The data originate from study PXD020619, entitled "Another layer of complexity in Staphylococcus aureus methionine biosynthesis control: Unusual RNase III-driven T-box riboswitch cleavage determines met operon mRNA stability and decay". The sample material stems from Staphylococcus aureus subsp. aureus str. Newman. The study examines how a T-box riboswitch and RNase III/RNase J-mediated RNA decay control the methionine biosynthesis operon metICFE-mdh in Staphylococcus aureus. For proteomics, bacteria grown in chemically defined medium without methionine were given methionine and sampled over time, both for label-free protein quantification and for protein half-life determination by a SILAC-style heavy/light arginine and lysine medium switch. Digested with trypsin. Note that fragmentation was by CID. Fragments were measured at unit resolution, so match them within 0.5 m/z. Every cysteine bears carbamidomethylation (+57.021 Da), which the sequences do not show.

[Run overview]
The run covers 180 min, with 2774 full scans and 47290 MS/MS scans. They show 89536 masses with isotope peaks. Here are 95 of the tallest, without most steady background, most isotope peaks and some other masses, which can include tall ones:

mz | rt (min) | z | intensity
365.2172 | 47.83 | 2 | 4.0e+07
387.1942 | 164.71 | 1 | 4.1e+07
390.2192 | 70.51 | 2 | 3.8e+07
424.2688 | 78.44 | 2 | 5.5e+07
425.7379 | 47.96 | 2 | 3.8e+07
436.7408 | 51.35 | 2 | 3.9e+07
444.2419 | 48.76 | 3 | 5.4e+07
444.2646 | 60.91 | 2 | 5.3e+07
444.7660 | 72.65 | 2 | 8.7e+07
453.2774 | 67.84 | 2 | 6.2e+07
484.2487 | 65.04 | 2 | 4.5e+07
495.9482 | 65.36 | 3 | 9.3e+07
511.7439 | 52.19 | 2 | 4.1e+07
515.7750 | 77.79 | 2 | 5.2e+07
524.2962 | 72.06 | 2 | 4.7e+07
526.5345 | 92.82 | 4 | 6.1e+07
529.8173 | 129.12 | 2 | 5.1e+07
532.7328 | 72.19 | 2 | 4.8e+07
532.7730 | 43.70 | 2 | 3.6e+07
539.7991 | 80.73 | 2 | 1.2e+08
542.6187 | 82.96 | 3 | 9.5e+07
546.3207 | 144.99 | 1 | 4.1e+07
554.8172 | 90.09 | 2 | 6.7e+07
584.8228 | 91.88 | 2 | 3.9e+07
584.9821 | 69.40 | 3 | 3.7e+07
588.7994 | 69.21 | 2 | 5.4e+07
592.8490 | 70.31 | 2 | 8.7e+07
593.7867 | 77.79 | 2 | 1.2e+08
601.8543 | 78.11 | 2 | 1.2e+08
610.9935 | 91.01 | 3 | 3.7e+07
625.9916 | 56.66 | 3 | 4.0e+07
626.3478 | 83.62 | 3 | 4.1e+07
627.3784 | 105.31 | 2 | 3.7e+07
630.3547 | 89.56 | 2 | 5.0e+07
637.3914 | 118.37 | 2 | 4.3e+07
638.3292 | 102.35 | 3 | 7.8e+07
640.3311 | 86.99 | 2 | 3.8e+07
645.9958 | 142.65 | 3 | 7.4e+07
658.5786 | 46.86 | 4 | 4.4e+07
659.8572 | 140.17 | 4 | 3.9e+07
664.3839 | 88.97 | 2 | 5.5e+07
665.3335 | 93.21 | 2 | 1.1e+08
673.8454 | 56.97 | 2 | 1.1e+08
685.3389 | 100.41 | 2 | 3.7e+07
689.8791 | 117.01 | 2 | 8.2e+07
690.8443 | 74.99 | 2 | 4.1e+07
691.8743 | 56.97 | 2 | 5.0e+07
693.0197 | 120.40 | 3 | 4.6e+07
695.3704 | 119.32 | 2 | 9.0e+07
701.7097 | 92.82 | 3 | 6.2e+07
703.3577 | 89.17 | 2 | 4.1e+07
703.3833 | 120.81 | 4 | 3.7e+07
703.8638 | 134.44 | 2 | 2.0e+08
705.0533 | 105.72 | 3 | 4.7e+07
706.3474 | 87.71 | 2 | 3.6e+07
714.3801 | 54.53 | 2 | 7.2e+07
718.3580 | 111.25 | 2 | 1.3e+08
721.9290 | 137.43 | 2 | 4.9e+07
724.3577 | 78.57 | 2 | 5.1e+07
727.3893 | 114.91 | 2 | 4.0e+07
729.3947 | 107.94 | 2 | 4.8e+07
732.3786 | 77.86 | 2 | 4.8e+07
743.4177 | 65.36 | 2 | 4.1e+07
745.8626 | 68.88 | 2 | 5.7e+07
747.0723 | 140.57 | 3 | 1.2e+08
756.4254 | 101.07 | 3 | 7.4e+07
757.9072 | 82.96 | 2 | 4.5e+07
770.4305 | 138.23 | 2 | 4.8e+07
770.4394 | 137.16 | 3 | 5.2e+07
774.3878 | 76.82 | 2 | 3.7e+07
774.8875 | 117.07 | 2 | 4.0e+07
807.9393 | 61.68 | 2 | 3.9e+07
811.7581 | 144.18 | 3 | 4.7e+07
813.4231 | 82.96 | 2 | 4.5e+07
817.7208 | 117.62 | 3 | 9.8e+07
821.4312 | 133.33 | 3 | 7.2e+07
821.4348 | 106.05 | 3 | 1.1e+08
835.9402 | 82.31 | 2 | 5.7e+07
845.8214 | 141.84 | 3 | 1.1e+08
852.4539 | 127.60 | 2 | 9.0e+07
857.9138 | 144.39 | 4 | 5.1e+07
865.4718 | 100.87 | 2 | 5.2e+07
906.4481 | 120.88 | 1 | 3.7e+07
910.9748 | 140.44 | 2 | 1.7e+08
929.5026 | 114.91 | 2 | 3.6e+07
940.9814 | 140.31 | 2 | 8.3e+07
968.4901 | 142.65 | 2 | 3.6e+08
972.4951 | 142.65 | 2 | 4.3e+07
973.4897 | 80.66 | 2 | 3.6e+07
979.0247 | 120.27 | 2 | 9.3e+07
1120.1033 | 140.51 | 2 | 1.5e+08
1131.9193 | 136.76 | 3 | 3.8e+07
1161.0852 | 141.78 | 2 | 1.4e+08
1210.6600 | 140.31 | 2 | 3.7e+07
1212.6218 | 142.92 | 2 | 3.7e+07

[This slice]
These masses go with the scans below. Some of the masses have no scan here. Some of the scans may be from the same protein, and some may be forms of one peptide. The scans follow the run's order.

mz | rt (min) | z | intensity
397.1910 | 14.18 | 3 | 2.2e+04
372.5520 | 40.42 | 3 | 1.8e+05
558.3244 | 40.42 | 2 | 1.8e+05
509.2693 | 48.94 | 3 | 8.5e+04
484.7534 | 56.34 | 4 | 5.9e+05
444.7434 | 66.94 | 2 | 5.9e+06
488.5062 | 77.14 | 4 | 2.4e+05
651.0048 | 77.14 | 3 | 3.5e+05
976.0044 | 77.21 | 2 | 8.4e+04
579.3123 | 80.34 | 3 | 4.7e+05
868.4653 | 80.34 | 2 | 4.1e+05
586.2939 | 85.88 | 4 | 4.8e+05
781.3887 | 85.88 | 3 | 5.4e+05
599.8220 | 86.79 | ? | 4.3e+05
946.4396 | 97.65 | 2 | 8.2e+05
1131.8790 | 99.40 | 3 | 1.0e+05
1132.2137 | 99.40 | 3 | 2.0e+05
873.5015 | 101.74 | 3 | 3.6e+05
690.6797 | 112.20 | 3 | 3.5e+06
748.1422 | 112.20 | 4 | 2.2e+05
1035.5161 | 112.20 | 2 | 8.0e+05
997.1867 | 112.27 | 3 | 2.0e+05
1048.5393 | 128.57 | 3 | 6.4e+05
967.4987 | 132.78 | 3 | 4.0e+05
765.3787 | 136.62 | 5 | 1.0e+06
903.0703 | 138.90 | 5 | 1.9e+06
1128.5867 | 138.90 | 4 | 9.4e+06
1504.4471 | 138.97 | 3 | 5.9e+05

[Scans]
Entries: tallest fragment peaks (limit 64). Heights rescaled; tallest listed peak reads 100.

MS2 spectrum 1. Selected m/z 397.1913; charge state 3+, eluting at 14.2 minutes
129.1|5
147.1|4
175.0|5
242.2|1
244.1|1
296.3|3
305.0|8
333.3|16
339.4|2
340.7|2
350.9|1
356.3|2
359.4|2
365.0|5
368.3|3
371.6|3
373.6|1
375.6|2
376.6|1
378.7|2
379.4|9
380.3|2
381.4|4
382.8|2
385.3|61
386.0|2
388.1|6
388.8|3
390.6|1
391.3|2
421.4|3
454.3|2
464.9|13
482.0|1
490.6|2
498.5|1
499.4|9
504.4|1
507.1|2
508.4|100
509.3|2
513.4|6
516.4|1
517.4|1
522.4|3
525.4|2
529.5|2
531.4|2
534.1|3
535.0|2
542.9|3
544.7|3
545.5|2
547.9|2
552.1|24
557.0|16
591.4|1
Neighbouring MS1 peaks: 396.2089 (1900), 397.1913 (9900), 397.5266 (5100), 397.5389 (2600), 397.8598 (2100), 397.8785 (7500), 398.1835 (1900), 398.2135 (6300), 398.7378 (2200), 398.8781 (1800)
Suggested sequence: SSSSLHHGYSK
P(correct): 99%
From: 65 kDa membrane protein (NWMN_1872, A6QIG2) (or a close relative)
Assignments: 508.4 [y9²⁺], 552.1 [y10²⁺], 333.3 [y9-H2O³⁺], 464.9 [y8²⁺], 499.4 [y9-H2O²⁺], 175.0 [b2], 129.1 [y1-H2O], 522.4 [b10²⁺], 296.3 [y5²⁺], 421.4 [y7²⁺]

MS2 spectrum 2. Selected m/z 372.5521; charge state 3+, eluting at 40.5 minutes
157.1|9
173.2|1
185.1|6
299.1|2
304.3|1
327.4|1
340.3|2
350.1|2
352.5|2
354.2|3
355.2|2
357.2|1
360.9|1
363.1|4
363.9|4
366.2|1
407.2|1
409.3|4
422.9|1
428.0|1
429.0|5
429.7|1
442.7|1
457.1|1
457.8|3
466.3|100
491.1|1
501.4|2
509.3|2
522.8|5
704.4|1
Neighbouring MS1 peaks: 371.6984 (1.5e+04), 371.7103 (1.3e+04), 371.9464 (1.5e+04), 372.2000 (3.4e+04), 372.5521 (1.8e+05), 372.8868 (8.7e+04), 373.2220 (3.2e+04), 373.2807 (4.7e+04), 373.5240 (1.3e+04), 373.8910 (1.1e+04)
Suggested sequence: AININVDTKK
P(correct): 99%
From: 65 kDa membrane protein (NWMN_1872, A6QIG2)
Assignments: 466.3 [y8²⁺], 157.1 [a2], 185.1 [b2], 522.8 [y9²⁺], 409.3 [y7²⁺]

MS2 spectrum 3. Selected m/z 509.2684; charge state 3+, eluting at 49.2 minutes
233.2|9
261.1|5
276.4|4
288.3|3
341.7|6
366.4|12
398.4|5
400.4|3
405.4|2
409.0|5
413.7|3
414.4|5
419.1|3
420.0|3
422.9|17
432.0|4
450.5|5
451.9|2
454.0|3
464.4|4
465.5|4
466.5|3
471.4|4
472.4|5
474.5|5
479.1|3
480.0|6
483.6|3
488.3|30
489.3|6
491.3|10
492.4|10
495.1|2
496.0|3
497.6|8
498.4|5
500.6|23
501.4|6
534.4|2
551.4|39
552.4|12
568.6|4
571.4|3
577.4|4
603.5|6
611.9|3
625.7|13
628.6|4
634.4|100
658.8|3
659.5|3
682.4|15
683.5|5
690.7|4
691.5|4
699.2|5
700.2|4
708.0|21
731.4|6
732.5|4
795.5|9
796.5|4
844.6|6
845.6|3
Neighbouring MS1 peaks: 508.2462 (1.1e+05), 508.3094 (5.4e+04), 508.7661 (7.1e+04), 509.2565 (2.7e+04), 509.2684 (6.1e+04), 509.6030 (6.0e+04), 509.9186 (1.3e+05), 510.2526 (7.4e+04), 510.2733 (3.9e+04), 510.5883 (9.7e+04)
Suggested sequence: GREPYQIMPGHIK
P(correct): 95%
From: UDP-N-acetylmuramoyl-L-alanyl-D-glutamate--L-lysine ligase (murE, P65479)
Assignments: 551.4 [y5], 488.3 [b8²⁺], 422.9 [b7²⁺], 682.4 [y6], 552.4 [y5+i], 366.4 [b6²⁺], 795.5 [y7], 731.4 [b6], 844.6 [b7], 341.7 [y6²⁺], 683.5 [y6+i], 796.5 [y7+i], 732.5 [b6+i], 845.6 [b7+i]

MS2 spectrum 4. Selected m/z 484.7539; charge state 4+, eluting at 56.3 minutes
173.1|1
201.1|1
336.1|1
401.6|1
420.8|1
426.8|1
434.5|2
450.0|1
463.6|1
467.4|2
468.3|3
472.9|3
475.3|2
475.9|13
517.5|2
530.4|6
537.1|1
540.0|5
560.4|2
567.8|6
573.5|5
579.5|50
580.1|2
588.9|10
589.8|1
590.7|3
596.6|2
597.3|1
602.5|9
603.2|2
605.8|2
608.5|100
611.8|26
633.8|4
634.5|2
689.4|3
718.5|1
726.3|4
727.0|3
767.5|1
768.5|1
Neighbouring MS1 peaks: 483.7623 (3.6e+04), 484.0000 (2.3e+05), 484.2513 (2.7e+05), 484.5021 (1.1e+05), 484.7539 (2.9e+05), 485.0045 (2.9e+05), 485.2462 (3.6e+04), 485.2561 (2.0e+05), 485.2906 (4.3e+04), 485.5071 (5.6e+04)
Suggested sequence: LSFHGQSTIYLEGNNKK
P(correct): 99%
From: UPF0173 metal-dependent hydrolase NWMN_1601 (NWMN_1601, A6QHP1)
Assignments: 608.5 [y16³⁺], 579.5 [y15³⁺], 602.5 [y16-H2O³⁺], 530.4 [y14³⁺], 567.8 [b10²⁺], 540.0 [y9²⁺], 633.8 [y11²⁺], 726.3 [y13²⁺], 560.4 [y5]

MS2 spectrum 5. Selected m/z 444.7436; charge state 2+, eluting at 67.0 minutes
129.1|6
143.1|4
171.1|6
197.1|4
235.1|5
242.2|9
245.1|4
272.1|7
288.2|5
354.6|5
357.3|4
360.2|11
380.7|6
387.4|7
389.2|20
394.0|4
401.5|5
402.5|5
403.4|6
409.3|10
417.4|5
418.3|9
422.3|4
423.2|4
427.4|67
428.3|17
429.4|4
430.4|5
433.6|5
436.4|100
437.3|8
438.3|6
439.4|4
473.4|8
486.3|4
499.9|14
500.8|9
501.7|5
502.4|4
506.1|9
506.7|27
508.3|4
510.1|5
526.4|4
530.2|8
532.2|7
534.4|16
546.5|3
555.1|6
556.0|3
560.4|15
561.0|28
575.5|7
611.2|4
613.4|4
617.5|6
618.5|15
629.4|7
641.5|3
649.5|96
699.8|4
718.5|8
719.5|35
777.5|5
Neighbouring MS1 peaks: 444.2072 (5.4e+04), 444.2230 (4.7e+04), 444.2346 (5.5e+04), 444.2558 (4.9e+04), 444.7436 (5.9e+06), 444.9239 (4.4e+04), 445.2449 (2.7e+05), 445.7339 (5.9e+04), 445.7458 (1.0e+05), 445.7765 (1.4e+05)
Suggested sequence: GITDVDLR
P(correct): 45%
From: 65 kDa membrane protein (NWMN_1872, A6QIG2) (or a close relative), if the peptide is right
Assignments: 718.5 [y6], 387.4 [b4], 272.1 [b3], 617.5 [y5], 171.1 [b2], 403.4 [y3], 288.2 [y2], 486.3 [b5]

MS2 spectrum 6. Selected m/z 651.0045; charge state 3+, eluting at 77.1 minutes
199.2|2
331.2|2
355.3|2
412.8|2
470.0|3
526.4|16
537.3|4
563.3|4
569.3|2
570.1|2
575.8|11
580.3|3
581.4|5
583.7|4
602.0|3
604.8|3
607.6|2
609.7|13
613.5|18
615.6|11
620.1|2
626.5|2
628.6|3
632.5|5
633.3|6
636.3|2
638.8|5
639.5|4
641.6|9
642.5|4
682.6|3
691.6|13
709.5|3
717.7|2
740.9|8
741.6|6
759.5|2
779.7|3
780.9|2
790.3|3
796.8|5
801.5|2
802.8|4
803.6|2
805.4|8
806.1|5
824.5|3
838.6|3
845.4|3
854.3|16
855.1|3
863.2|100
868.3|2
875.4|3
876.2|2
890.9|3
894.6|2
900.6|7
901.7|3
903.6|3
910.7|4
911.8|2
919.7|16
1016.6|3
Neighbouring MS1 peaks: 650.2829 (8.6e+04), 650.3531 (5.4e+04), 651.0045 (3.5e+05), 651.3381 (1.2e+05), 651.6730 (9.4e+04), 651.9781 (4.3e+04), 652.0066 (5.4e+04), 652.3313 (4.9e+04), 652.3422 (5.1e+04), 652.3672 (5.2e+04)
Suggested sequence: ILDEVSKDLNDKYSPSK
P(correct): 99%
From: Capsular polysaccharide type 5 biosynthesis protein cap5A (cap5A, P95695)
Assignments: 863.2 [y15²⁺], 613.5 [y16³⁺ or b11-NH3²⁺], 919.7 [y16²⁺], 854.3 [y15-H2O²⁺ or y15-NH3²⁺], 526.4 [y9²⁺], 691.6 [y12²⁺], 575.8 [y15³⁺], 740.9 [y13²⁺], 805.4 [y14²⁺], 900.6 [b8], 581.4 [y5], 563.3 [y5-H2O], 901.7 [b8+i], 824.5 [y7], 709.5 [y6], 331.2 [y3], 199.2 [a2]

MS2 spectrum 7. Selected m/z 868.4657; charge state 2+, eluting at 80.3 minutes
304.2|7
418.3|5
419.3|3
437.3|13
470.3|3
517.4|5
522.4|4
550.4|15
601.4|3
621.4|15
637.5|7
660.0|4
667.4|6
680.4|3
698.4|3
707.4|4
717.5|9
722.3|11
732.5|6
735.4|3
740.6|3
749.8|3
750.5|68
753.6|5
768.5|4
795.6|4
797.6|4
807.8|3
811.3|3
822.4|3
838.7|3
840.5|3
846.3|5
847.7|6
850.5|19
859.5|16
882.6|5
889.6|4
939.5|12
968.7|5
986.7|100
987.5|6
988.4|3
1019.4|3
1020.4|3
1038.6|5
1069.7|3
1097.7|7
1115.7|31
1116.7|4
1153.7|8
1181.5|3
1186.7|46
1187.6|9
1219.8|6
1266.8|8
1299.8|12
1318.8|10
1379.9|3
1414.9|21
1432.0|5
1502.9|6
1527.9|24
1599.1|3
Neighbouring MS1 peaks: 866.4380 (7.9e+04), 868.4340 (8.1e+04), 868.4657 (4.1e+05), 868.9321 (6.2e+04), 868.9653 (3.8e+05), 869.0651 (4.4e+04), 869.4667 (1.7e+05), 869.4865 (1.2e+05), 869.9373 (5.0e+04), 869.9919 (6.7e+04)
Suggested sequence: HAIDIAEPGDTVVLASK
P(correct): 99%
From: UDP-N-acetylmuramoyl-L-alanyl-D-glutamate--L-lysine ligase (murE, P65479)
Assignments: 986.7 [y10], 750.5 [b7], 1186.7 [y12], 1115.7 [y11], 1527.9 [y15], 1414.9 [y14], 859.5 [parent-H2O²⁺], 621.4 [b6], 550.4 [b5], 437.3 [b4], 1299.8 [y13], 1318.8 [b13], 717.5 [y7], 1187.6 [y12+i], 1097.7 [y11-H2O], 1502.9 [b15], 987.5 [y10+i], 732.5 [b7-H2O], 847.7 [b8], 1219.8 [b12], 1432.0 [b14], 968.7 [y10-H2O], 418.3 [y4], 517.4 [y5], 522.4 [a5], 889.6 [y9], 1116.7 [y11+i]

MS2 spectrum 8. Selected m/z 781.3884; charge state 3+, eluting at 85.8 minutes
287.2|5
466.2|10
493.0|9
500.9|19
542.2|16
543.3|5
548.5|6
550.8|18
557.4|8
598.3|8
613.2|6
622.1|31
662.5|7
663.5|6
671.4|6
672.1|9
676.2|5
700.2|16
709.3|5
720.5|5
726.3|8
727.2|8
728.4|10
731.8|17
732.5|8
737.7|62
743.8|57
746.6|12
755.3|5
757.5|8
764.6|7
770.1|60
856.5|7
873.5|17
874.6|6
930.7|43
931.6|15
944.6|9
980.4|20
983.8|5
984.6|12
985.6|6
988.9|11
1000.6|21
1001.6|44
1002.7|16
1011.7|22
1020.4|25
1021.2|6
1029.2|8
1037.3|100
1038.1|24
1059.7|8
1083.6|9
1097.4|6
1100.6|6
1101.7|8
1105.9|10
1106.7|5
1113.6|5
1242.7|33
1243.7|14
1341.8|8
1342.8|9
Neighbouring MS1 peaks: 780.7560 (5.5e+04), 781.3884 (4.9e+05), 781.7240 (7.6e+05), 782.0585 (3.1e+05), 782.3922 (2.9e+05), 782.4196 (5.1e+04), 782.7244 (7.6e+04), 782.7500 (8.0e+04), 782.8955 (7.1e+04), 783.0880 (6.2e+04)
Suggested sequence: FRPINENELEVGAFKDVNHN
P(correct): 99%
From: Uncharacterized protein (NWMN_0685, A0A0H3K7J3)
Assignments: 1037.3 [b18²⁺], 737.7 [b19³⁺], 1001.6 [y9], 930.7 [b16²⁺], 1242.7 [b10], 622.1 [b10²⁺], 1020.4 [y18²⁺], 1000.6 [b8], 980.4 [b17²⁺], 500.9 [b8²⁺], 550.8 [y10²⁺], 873.5 [y7], 700.2 [b12²⁺], 1002.7 [y9+i], 1243.7 [b10+i], 984.6 [y9-NH3], 466.2 [y4-NH3], 1105.9 [b19²⁺], 944.6 [y8], 672.1 [y12²⁺], 1083.6 [y10-NH3], 1342.8 [y12], 1341.8 [b11], 726.3 [y6], 732.5 [y19³⁺], 598.3 [y5], 757.5 [b6], 557.4 [b9²⁺], 856.5 [y7-NH3], 662.5 [b11-H2O²⁺], 671.4 [b11²⁺], 874.6 [y7+i], 985.6 [y9-NH3+i], 1100.6 [y10], 1113.6 [b9], 287.2 [b2-NH3], 709.3 [y6-NH3]

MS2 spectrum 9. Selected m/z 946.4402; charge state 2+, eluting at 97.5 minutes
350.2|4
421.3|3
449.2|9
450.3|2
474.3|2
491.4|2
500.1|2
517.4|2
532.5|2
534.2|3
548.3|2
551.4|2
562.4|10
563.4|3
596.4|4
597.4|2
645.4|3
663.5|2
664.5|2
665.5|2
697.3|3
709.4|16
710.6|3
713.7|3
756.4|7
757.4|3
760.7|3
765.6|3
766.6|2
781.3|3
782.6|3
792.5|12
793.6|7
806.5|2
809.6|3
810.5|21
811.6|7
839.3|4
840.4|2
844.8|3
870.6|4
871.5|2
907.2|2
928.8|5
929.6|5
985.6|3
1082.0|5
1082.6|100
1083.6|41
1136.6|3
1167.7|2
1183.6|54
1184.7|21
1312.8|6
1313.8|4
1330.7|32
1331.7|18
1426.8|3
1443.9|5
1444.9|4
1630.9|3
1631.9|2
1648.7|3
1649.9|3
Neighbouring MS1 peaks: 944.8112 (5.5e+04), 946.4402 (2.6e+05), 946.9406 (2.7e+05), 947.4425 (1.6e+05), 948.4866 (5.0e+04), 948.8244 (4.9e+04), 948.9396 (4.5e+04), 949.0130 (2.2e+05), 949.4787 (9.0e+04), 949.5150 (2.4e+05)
Suggested sequence: ADYVIFTPDNPANDDPK
P(correct): 99%
From: UDP-N-acetylmuramoyl-L-alanyl-D-glutamate--L-lysine ligase (murE, P65479)
Assignments: 1082.6 [y10], 1183.6 [y11], 1083.6 [y10+i], 1330.7 [y12], 810.5 [b7], 1184.7 [y11+i], 1331.7 [y12+i], 709.4 [b6], 792.5 [b7-H2O], 562.4 [b5], 449.2 [b4], 793.6 [b7-H2O+i], 811.6 [b7+i], 756.4 [y7], 1312.8 [y12-H2O], 1443.9 [y13], 1444.9 [y13+i], 350.2 [b3], 870.6 [y8], 1630.9 [b15-H2O], 782.6 [a7], 1136.6 [b10], 757.4 [y7+i], 1426.8 [y13-NH3], 985.6 [y9], 1648.7 [b15], 421.3 [a4], 563.4 [b5+i], 710.6 [b6+i], 450.3 [b4+i], 474.3 [y4], 871.5 [y8+i]

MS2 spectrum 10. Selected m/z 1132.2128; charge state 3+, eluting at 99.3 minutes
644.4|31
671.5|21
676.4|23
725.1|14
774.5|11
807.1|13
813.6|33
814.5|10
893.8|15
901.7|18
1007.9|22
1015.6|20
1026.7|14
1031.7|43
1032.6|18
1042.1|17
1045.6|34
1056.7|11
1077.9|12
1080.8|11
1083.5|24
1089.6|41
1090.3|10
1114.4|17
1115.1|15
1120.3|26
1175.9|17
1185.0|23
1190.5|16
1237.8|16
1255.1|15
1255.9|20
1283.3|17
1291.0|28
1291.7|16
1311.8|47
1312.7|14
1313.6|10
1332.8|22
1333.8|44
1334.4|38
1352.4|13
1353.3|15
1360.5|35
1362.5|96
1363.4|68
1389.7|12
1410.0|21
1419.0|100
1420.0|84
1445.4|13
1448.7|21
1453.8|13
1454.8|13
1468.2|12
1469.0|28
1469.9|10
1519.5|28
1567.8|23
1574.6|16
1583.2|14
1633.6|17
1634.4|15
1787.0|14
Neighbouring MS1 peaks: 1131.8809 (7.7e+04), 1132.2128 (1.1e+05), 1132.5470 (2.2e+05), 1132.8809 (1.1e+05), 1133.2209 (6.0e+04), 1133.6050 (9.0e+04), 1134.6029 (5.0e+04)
Suggested sequence: KTGATVIGSAEMADYLSSYHGVEN(deam)VHGMNIGGK
P(correct): 35%
Alternatives: KTGATVIGSAEMADYLSSYHGVENVHGMNIGGK isolated at M+1 (prob. 5%)
From: UPF0173 metal-dependent hydrolase NWMN_1601 (NWMN_1601, A6QHP1), if the peptide is right
Assignments under the best match: 1419.0 [y27²⁺], 1362.5 [y26²⁺], 1089.6 [y20²⁺], 1334.4 [y25²⁺], 1360.5 [b26²⁺], 813.6 [y8], 1291.0 [y24²⁺], 1519.5 [y29²⁺], 1469.0 [y28²⁺], 1120.3 [b22²⁺], 1567.8 [b30²⁺], 1185.0 [b23²⁺], 676.4 [y7], 1332.8 [b14], 671.5 [b7], 1015.6 [b11], 1175.9 [b23-H2O²⁺], 1042.1 [b20²⁺], 1291.7 [b25²⁺], 1237.8 [y12-H2O], 1255.1 [y23²⁺], 1787.0 [y17], 1445.4 [b28-H2O²⁺], 807.1 [y15²⁺], 1080.8 [y20-H2O²⁺], 814.5 [y8+i]

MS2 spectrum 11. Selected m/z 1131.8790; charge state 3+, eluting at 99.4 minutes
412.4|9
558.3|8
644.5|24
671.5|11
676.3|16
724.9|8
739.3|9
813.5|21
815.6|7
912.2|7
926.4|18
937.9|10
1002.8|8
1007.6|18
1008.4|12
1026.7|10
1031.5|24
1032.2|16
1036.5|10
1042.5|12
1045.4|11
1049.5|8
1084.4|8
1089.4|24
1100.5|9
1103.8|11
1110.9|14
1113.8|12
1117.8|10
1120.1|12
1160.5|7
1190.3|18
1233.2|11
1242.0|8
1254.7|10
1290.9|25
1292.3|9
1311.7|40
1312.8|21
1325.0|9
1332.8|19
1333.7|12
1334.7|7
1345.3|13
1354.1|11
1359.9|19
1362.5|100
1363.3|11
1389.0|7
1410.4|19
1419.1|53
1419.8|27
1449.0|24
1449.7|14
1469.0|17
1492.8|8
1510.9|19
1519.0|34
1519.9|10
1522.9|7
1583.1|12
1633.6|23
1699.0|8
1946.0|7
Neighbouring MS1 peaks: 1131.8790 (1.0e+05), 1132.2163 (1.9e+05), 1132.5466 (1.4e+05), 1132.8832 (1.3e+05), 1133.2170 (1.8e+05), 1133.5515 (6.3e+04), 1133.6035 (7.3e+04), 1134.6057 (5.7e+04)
Suggested sequence: KTGATVIGSAEMADYLSSYHGVENVHGMNIGGK
P(correct): 99%
From: UPF0173 metal-dependent hydrolase NWMN_1601 (NWMN_1601, A6QHP1)
Assignments: 1362.5 [y26²⁺], 1419.1 [y27²⁺], 1311.7 [y13], 1519.0 [y29²⁺], 1089.4 [y20²⁺ or y32³⁺], 1031.5 [y19²⁺], 1449.0 [y14], 1633.6 [y32²⁺], 813.5 [y8], 1312.8 [y13+i], 1510.9 [b29²⁺], 1359.9 [b26²⁺], 1332.8 [b14], 1190.3 [y22²⁺], 676.3 [y7], 1120.1 [b22²⁺], 1583.1 [y31²⁺], 1045.4 [b30³⁺], 671.5 [b7], 1254.7 [y12 or y23²⁺], 1026.7 [y10], 558.3 [b6], 1699.0 [y16], 1242.0 [b24²⁺], 1946.0 [b19], 815.6 [b9]

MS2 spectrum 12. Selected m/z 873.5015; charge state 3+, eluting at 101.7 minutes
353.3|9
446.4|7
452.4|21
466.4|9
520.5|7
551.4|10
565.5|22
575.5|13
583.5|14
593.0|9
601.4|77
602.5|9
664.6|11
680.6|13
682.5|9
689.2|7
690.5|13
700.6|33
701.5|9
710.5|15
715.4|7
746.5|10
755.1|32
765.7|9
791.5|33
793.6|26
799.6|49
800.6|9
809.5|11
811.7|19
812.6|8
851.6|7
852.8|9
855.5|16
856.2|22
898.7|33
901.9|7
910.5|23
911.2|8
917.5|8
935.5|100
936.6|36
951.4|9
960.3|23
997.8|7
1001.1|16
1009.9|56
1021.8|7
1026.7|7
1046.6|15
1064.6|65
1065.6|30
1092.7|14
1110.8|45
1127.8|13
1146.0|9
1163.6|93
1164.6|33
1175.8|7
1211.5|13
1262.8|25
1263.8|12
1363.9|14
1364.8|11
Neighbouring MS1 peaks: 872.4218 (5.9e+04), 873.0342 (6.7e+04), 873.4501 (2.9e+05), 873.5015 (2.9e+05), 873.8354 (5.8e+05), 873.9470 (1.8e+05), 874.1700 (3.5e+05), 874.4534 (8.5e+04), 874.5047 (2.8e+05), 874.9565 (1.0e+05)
Suggested sequence: LVVVNKEQSLPANVTQVVVPDTLR
P(correct): 90%
From: UDP-N-acetylmuramoyl-L-alanyl-D-glutamate--L-lysine ligase (murE, P65479)
Assignments: 601.4 [y5], 1009.9 [b19²⁺], 799.6 [y7], 1110.8 [b10], 898.7 [y8], 700.6 [y6], 755.1 [y14²⁺], 960.3 [b18²⁺], 811.7 [y15²⁺], 583.5 [y5-H2O], 1092.7 [b10-H2O], 1127.8 [y10], 800.6 [y7+i], 682.5 [y6-H2O], 602.5 [y5+i], 701.5 [y6+i], 951.4 [b18-H2O²⁺], 1026.7 [y9], 997.8 [b9]

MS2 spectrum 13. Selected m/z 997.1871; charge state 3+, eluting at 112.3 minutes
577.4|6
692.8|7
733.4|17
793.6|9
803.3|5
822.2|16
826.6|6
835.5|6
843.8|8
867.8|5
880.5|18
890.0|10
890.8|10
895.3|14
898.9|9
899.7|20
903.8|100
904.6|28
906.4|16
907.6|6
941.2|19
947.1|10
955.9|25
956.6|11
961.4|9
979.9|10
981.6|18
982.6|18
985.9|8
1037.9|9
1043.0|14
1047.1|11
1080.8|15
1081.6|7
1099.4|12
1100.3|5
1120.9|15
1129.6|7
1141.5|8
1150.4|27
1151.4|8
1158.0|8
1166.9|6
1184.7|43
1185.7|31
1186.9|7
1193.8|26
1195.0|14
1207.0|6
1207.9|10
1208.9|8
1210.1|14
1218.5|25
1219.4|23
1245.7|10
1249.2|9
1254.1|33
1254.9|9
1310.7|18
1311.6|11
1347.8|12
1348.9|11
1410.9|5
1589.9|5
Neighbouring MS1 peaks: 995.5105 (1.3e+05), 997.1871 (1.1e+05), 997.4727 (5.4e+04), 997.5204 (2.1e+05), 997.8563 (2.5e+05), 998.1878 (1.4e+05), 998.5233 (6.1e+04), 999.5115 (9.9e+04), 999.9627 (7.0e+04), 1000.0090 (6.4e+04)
Suggested sequence: VASILAHTLYDYPSHQLVTFGVTGTNGK
P(correct): 99%
From: UDP-N-acetylmuramoyl-L-alanyl-D-glutamate--L-lysine ligase (murE, P65479)
Assignments: 903.8 [y17²⁺], 1184.7 [b11], 1185.7 [b11+i], 1193.8 [y12], 1218.5 [y22²⁺], 955.9 [b17²⁺], 981.6 [y10], 880.5 [y9], 733.4 [y8], 822.2 [y16²⁺], 1080.8 [y11], 1195.0 [y12+i], 1347.8 [b12], 1099.4 [y20²⁺], 1348.9 [b12+i], 898.9 [b16²⁺], 793.6 [b8], 961.4 [y18²⁺], 1158.0 [b21²⁺], 1081.6 [y11+i], 1166.9 [b11-H2O], 577.4 [y6]

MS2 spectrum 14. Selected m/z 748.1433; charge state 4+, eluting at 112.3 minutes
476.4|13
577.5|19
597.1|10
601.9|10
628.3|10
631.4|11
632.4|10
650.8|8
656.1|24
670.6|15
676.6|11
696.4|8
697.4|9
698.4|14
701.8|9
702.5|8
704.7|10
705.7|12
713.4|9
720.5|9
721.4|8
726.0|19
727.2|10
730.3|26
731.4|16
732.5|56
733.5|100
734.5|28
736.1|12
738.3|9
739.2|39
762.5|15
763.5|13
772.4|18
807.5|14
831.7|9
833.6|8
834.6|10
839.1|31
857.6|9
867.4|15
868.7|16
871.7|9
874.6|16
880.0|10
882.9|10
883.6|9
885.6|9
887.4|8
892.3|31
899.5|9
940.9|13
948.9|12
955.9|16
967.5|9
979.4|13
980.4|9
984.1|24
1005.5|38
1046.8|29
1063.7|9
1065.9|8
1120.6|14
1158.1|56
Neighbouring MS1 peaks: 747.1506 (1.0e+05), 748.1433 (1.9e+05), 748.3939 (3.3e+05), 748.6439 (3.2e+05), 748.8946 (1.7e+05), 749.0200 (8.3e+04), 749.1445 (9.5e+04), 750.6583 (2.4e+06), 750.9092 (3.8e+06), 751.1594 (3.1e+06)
Suggested sequence: VASILAHTLYDYPSHQLVTFGVTGTNGK
P(correct): 90%
From: UDP-N-acetylmuramoyl-L-alanyl-D-glutamate--L-lysine ligase (murE, P65479)
Assignments: 733.5 [y8], 1158.1 [b21²⁺], 1005.5 [b18²⁺], 839.1 [b23³⁺], 734.5 [y8+i], 476.4 [y5]

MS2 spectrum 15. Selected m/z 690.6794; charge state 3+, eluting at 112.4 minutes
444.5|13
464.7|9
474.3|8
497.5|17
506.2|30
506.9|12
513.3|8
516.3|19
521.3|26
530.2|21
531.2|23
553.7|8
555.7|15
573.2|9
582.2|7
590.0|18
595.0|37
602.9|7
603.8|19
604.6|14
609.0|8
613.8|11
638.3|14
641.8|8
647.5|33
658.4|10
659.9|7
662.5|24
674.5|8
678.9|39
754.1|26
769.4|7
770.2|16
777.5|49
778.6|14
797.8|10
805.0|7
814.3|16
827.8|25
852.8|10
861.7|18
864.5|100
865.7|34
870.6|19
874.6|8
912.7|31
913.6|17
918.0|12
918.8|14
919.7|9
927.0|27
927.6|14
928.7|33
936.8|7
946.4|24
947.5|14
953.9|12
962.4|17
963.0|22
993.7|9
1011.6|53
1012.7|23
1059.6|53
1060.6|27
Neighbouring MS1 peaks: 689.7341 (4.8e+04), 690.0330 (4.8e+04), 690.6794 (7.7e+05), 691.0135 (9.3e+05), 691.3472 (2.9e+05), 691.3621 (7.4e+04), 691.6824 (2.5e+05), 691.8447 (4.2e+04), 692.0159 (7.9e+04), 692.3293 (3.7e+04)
Suggested sequence: TIYHTGDTGLFSDMSLIAK
P(correct): 99%
From: UPF0173 metal-dependent hydrolase NWMN_1601 (NWMN_1601, A6QHP1)
Assignments: 864.5 [y8], 1011.6 [y9], 1059.6 [b10], 777.5 [y7], 595.0 [b11-H2O²⁺], 865.7 [y8+i], 928.7 [y17²⁺], 647.5 [b12²⁺], 506.2 [y9²⁺], 1060.6 [b10+i], 927.0 [b17²⁺], 662.5 [y6], 946.4 [b9], 531.2 [y5], 1012.7 [y9+i], 870.6 [b16²⁺], 603.8 [b11²⁺], 814.3 [b15²⁺], 947.5 [b9+i], 444.5 [y4], 641.8 [y12²⁺], 769.4 [y15-H2O²⁺], 805.0 [b15-H2O²⁺]

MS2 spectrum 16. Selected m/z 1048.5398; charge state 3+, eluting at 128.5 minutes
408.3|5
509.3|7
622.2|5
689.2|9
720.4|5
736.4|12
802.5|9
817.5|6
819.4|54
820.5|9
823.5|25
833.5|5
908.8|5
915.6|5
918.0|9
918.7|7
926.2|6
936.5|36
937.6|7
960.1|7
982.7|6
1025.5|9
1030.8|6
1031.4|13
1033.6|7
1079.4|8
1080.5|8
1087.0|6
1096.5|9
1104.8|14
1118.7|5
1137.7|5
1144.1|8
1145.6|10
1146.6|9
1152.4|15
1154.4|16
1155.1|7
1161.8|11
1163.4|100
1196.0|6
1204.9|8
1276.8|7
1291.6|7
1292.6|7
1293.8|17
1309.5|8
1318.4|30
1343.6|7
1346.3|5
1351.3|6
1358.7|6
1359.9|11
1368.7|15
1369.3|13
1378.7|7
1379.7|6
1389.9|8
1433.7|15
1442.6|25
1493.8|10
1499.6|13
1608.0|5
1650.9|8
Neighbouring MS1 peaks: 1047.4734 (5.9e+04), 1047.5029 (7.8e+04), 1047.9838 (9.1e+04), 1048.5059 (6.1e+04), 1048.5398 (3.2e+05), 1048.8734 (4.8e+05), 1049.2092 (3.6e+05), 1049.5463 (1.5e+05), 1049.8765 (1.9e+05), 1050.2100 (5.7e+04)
Suggested sequence: DKANYQVPYTITVNGTSQNILSNLTFNK
P(correct): 99%
From: 65 kDa membrane protein (NWMN_1872, A6QIG2)
Assignments: 1163.4 [y21²⁺], 819.4 [b7], 936.5 [y8], 1318.4 [b24²⁺], 823.5 [y7], 1442.6 [b26²⁺], 1293.8 [b11], 1433.7 [b26-H2O²⁺ or b26-NH3²⁺], 1368.7 [b25²⁺], 1104.8 [b20²⁺], 1499.6 [b27²⁺], 736.4 [y6], 1359.9 [b25-H2O²⁺], 1145.6 [y10-H2O], 1493.8 [b13], 820.5 [b7+i], 802.5 [b7-NH3], 1204.9 [b22²⁺], 1079.4 [b9], 1650.9 [y15], 1291.6 [y11], 509.3 [y4], 1378.7 [y12], 937.6 [y8+i], 1292.6 [y11+i], 1379.7 [y12+i], 926.2 [y17²⁺], 720.4 [b6], 622.2 [y5], 408.3 [y3], 1608.0 [b14]

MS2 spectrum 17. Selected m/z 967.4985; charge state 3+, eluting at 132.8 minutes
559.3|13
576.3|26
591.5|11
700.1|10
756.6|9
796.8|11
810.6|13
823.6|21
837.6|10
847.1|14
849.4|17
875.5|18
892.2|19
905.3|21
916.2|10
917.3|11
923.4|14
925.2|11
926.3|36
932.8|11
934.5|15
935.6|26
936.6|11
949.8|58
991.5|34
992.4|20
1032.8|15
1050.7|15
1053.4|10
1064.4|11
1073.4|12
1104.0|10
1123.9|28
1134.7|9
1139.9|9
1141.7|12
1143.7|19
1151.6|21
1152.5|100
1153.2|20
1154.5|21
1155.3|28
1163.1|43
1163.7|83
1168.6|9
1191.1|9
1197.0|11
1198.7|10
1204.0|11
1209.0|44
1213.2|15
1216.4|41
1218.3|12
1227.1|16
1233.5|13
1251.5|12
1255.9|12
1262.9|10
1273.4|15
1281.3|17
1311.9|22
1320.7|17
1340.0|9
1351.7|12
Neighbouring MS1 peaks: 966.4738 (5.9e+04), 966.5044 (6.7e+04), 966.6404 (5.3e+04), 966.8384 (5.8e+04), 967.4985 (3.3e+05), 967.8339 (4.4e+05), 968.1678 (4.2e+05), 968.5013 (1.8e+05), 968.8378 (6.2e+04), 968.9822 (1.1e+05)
Compared with scan 16, this peptide measures about 243.12 Da lighter. Recurring here: scan 16's y7 and y21²⁺. Moved by the same mass, divided by the ion's charge: that scan's b7 to 576.3 (b5 here), b11 to 1050.7 (b9 here), b24²⁺ to 1197.0 (b22²⁺ here), b26²⁺ to 1320.7 (b24²⁺ here).
Suggested sequence: ANYQVPYTITVNGTSQNILSNLTFNK
P(correct): 90%
From: 65 kDa membrane protein (NWMN_1872, A6QIG2)
Assignments: 1163.7 [y10], 1163.1 [y21²⁺], 926.3 [y17²⁺ or b17²⁺], 576.3 [b5], 1151.6 [b10], 823.6 [y7], 875.5 [y16²⁺], 1320.7 [b24²⁺], 1050.7 [b9], 559.3 [b5-NH3], 1197.0 [b22²⁺]

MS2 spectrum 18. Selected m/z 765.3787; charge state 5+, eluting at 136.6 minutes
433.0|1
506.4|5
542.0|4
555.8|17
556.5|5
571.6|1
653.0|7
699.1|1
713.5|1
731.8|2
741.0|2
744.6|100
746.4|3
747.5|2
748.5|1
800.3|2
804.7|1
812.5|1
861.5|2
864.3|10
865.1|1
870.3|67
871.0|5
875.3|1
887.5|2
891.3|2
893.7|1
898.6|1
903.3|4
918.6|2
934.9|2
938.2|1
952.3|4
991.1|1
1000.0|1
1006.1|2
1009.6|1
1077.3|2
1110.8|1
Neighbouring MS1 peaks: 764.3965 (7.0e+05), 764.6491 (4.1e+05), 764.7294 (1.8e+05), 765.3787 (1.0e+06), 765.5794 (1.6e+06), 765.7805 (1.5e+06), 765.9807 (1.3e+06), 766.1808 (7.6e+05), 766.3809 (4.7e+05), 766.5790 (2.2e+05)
Suggested sequence: SYLIEQNYPFIIEIVPSESDMMIVYDARDMIK
P(correct): 60%
From: Uncharacterized protein (NWMN_0685, A0A0H3K7J3), if the peptide is right
Assignments: 555.8 [y9²⁺]

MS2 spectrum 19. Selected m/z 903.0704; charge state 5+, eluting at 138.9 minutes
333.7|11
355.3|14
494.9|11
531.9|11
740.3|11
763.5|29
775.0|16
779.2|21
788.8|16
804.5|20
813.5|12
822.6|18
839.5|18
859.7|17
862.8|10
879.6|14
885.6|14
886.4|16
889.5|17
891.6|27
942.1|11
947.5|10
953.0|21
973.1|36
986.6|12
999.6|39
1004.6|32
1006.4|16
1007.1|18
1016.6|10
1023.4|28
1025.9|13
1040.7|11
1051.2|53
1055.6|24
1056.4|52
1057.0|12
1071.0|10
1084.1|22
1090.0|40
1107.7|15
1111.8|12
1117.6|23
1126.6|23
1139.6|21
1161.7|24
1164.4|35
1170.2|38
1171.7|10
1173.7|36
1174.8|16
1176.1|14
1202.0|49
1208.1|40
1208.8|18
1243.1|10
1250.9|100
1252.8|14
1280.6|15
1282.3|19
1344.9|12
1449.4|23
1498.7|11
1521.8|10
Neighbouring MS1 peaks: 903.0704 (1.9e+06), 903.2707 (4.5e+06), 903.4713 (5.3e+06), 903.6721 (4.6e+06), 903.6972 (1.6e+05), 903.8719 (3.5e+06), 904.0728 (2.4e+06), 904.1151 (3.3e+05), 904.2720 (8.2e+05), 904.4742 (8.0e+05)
Suggested sequence: ISVPIHYDTFPLIEQDPQQFKDAVNVGDVQILKPGESVQF
P(correct): 90%
From: UPF0173 metal-dependent hydrolase NWMN_1601 (NWMN_1601, A6QHP1)
Assignments: 1208.1 [b32³⁺], 1090.0 [b29³⁺], 999.6 [b26³⁺], 1170.2 [b31³⁺], 1173.7 [b10], 1004.6 [y9], 763.5 [y7], 891.6 [y8], 1174.8 [b10+i], 1252.8 [b11-H2O], 1111.8 [b19²⁺], 986.6 [y9-H2O], 1344.9 [y12], 813.5 [b14²⁺]

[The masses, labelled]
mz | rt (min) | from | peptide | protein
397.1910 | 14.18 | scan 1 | SSSSLHHGYSK | NWMN_1872 (or a close relative)
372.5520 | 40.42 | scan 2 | AININVDTKK | NWMN_1872
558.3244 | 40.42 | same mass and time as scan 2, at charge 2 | AININVDTKK | NWMN_1872
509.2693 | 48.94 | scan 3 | GREPYQIMPGHIK | murE
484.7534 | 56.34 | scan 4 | LSFHGQSTIYLEGNNKK | NWMN_1601
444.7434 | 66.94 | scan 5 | GITDVDLR (only a guess) | NWMN_1872 (or a close relative), if the peptide is right
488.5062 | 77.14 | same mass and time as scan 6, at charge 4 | ILDEVSKDLNDKYSPSK | cap5A
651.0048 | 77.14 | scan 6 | ILDEVSKDLNDKYSPSK | cap5A
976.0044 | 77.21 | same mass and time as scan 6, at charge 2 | ILDEVSKDLNDKYSPSK | cap5A
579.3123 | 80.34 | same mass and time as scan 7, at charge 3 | HAIDIAEPGDTVVLASK | murE
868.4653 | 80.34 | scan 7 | HAIDIAEPGDTVVLASK | murE
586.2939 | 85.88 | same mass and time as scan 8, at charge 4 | FRPINENELEVGAFKDVNHN | Uncharacterized protein (A0A0H3K7J3)
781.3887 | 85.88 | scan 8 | FRPINENELEVGAFKDVNHN | Uncharacterized protein (A0A0H3K7J3)
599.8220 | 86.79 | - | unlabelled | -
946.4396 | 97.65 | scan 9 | ADYVIFTPDNPANDDPK | murE
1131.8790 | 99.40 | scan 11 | KTGATVIGSAEMADYLSSYHGVENVHGMNIGGK | NWMN_1601
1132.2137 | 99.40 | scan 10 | KTGATVIGSAEMADYLSSYHGVEN(deam)VHGMNIGGK (only a guess) | NWMN_1601, if the peptide is right
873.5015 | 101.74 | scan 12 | LVVVNKEQSLPANVTQVVVPDTLR | murE
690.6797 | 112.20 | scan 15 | TIYHTGDTGLFSDMSLIAK | NWMN_1601
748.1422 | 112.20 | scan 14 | VASILAHTLYDYPSHQLVTFGVTGTNGK | murE
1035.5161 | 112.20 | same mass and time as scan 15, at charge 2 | TIYHTGDTGLFSDMSLIAK | NWMN_1601
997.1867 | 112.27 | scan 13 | VASILAHTLYDYPSHQLVTFGVTGTNGK | murE
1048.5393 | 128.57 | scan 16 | DKANYQVPYTITVNGTSQNILSNLTFNK | NWMN_1872
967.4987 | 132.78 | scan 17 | ANYQVPYTITVNGTSQNILSNLTFNK | NWMN_1872
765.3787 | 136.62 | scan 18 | SYLIEQNYPFIIEIVPSESDMMIVYDARDMIK (uncertain) | Uncharacterized protein (A0A0H3K7J3), if the peptide is right
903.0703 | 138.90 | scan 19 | ISVPIHYDTFPLIEQDPQQFKDAVNVGDVQILKPGESVQF | NWMN_1601
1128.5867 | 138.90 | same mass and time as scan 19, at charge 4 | ISVPIHYDTFPLIEQDPQQFKDAVNVGDVQILKPGESVQF | NWMN_1601
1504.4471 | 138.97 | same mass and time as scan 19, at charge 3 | ISVPIHYDTFPLIEQDPQQFKDAVNVGDVQILKPGESVQF | NWMN_1601

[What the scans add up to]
- Scans 1, 2, 16 and 17: 4 peptides of 65 kDa membrane protein (NWMN_1872, A6QIG2). These scans cover residues 38-48, 139-148 and 156-183 of its 584 residues. 1 of the peptides could also come from a close relative. Scan 5 may belong here too.
- Scans 3, 7, 9, 12, 13 and 14: 5 peptides of UDP-N-acetylmuramoyl-L-alanyl-D-glutamate--L-lysine ligase (murE, P65479). These scans cover residues 63-114, 398-414 and 441-470 of its 494 residues.
- Scans 4, 11, 15 and 19: 4 peptides of UPF0173 metal-dependent hydrolase NWMN_1601 (NWMN_1601, A6QHP1). These scans cover residues 3-19, 63-95, 138-156 and 190-229 of its 229 residues. Scan 10 may belong here too.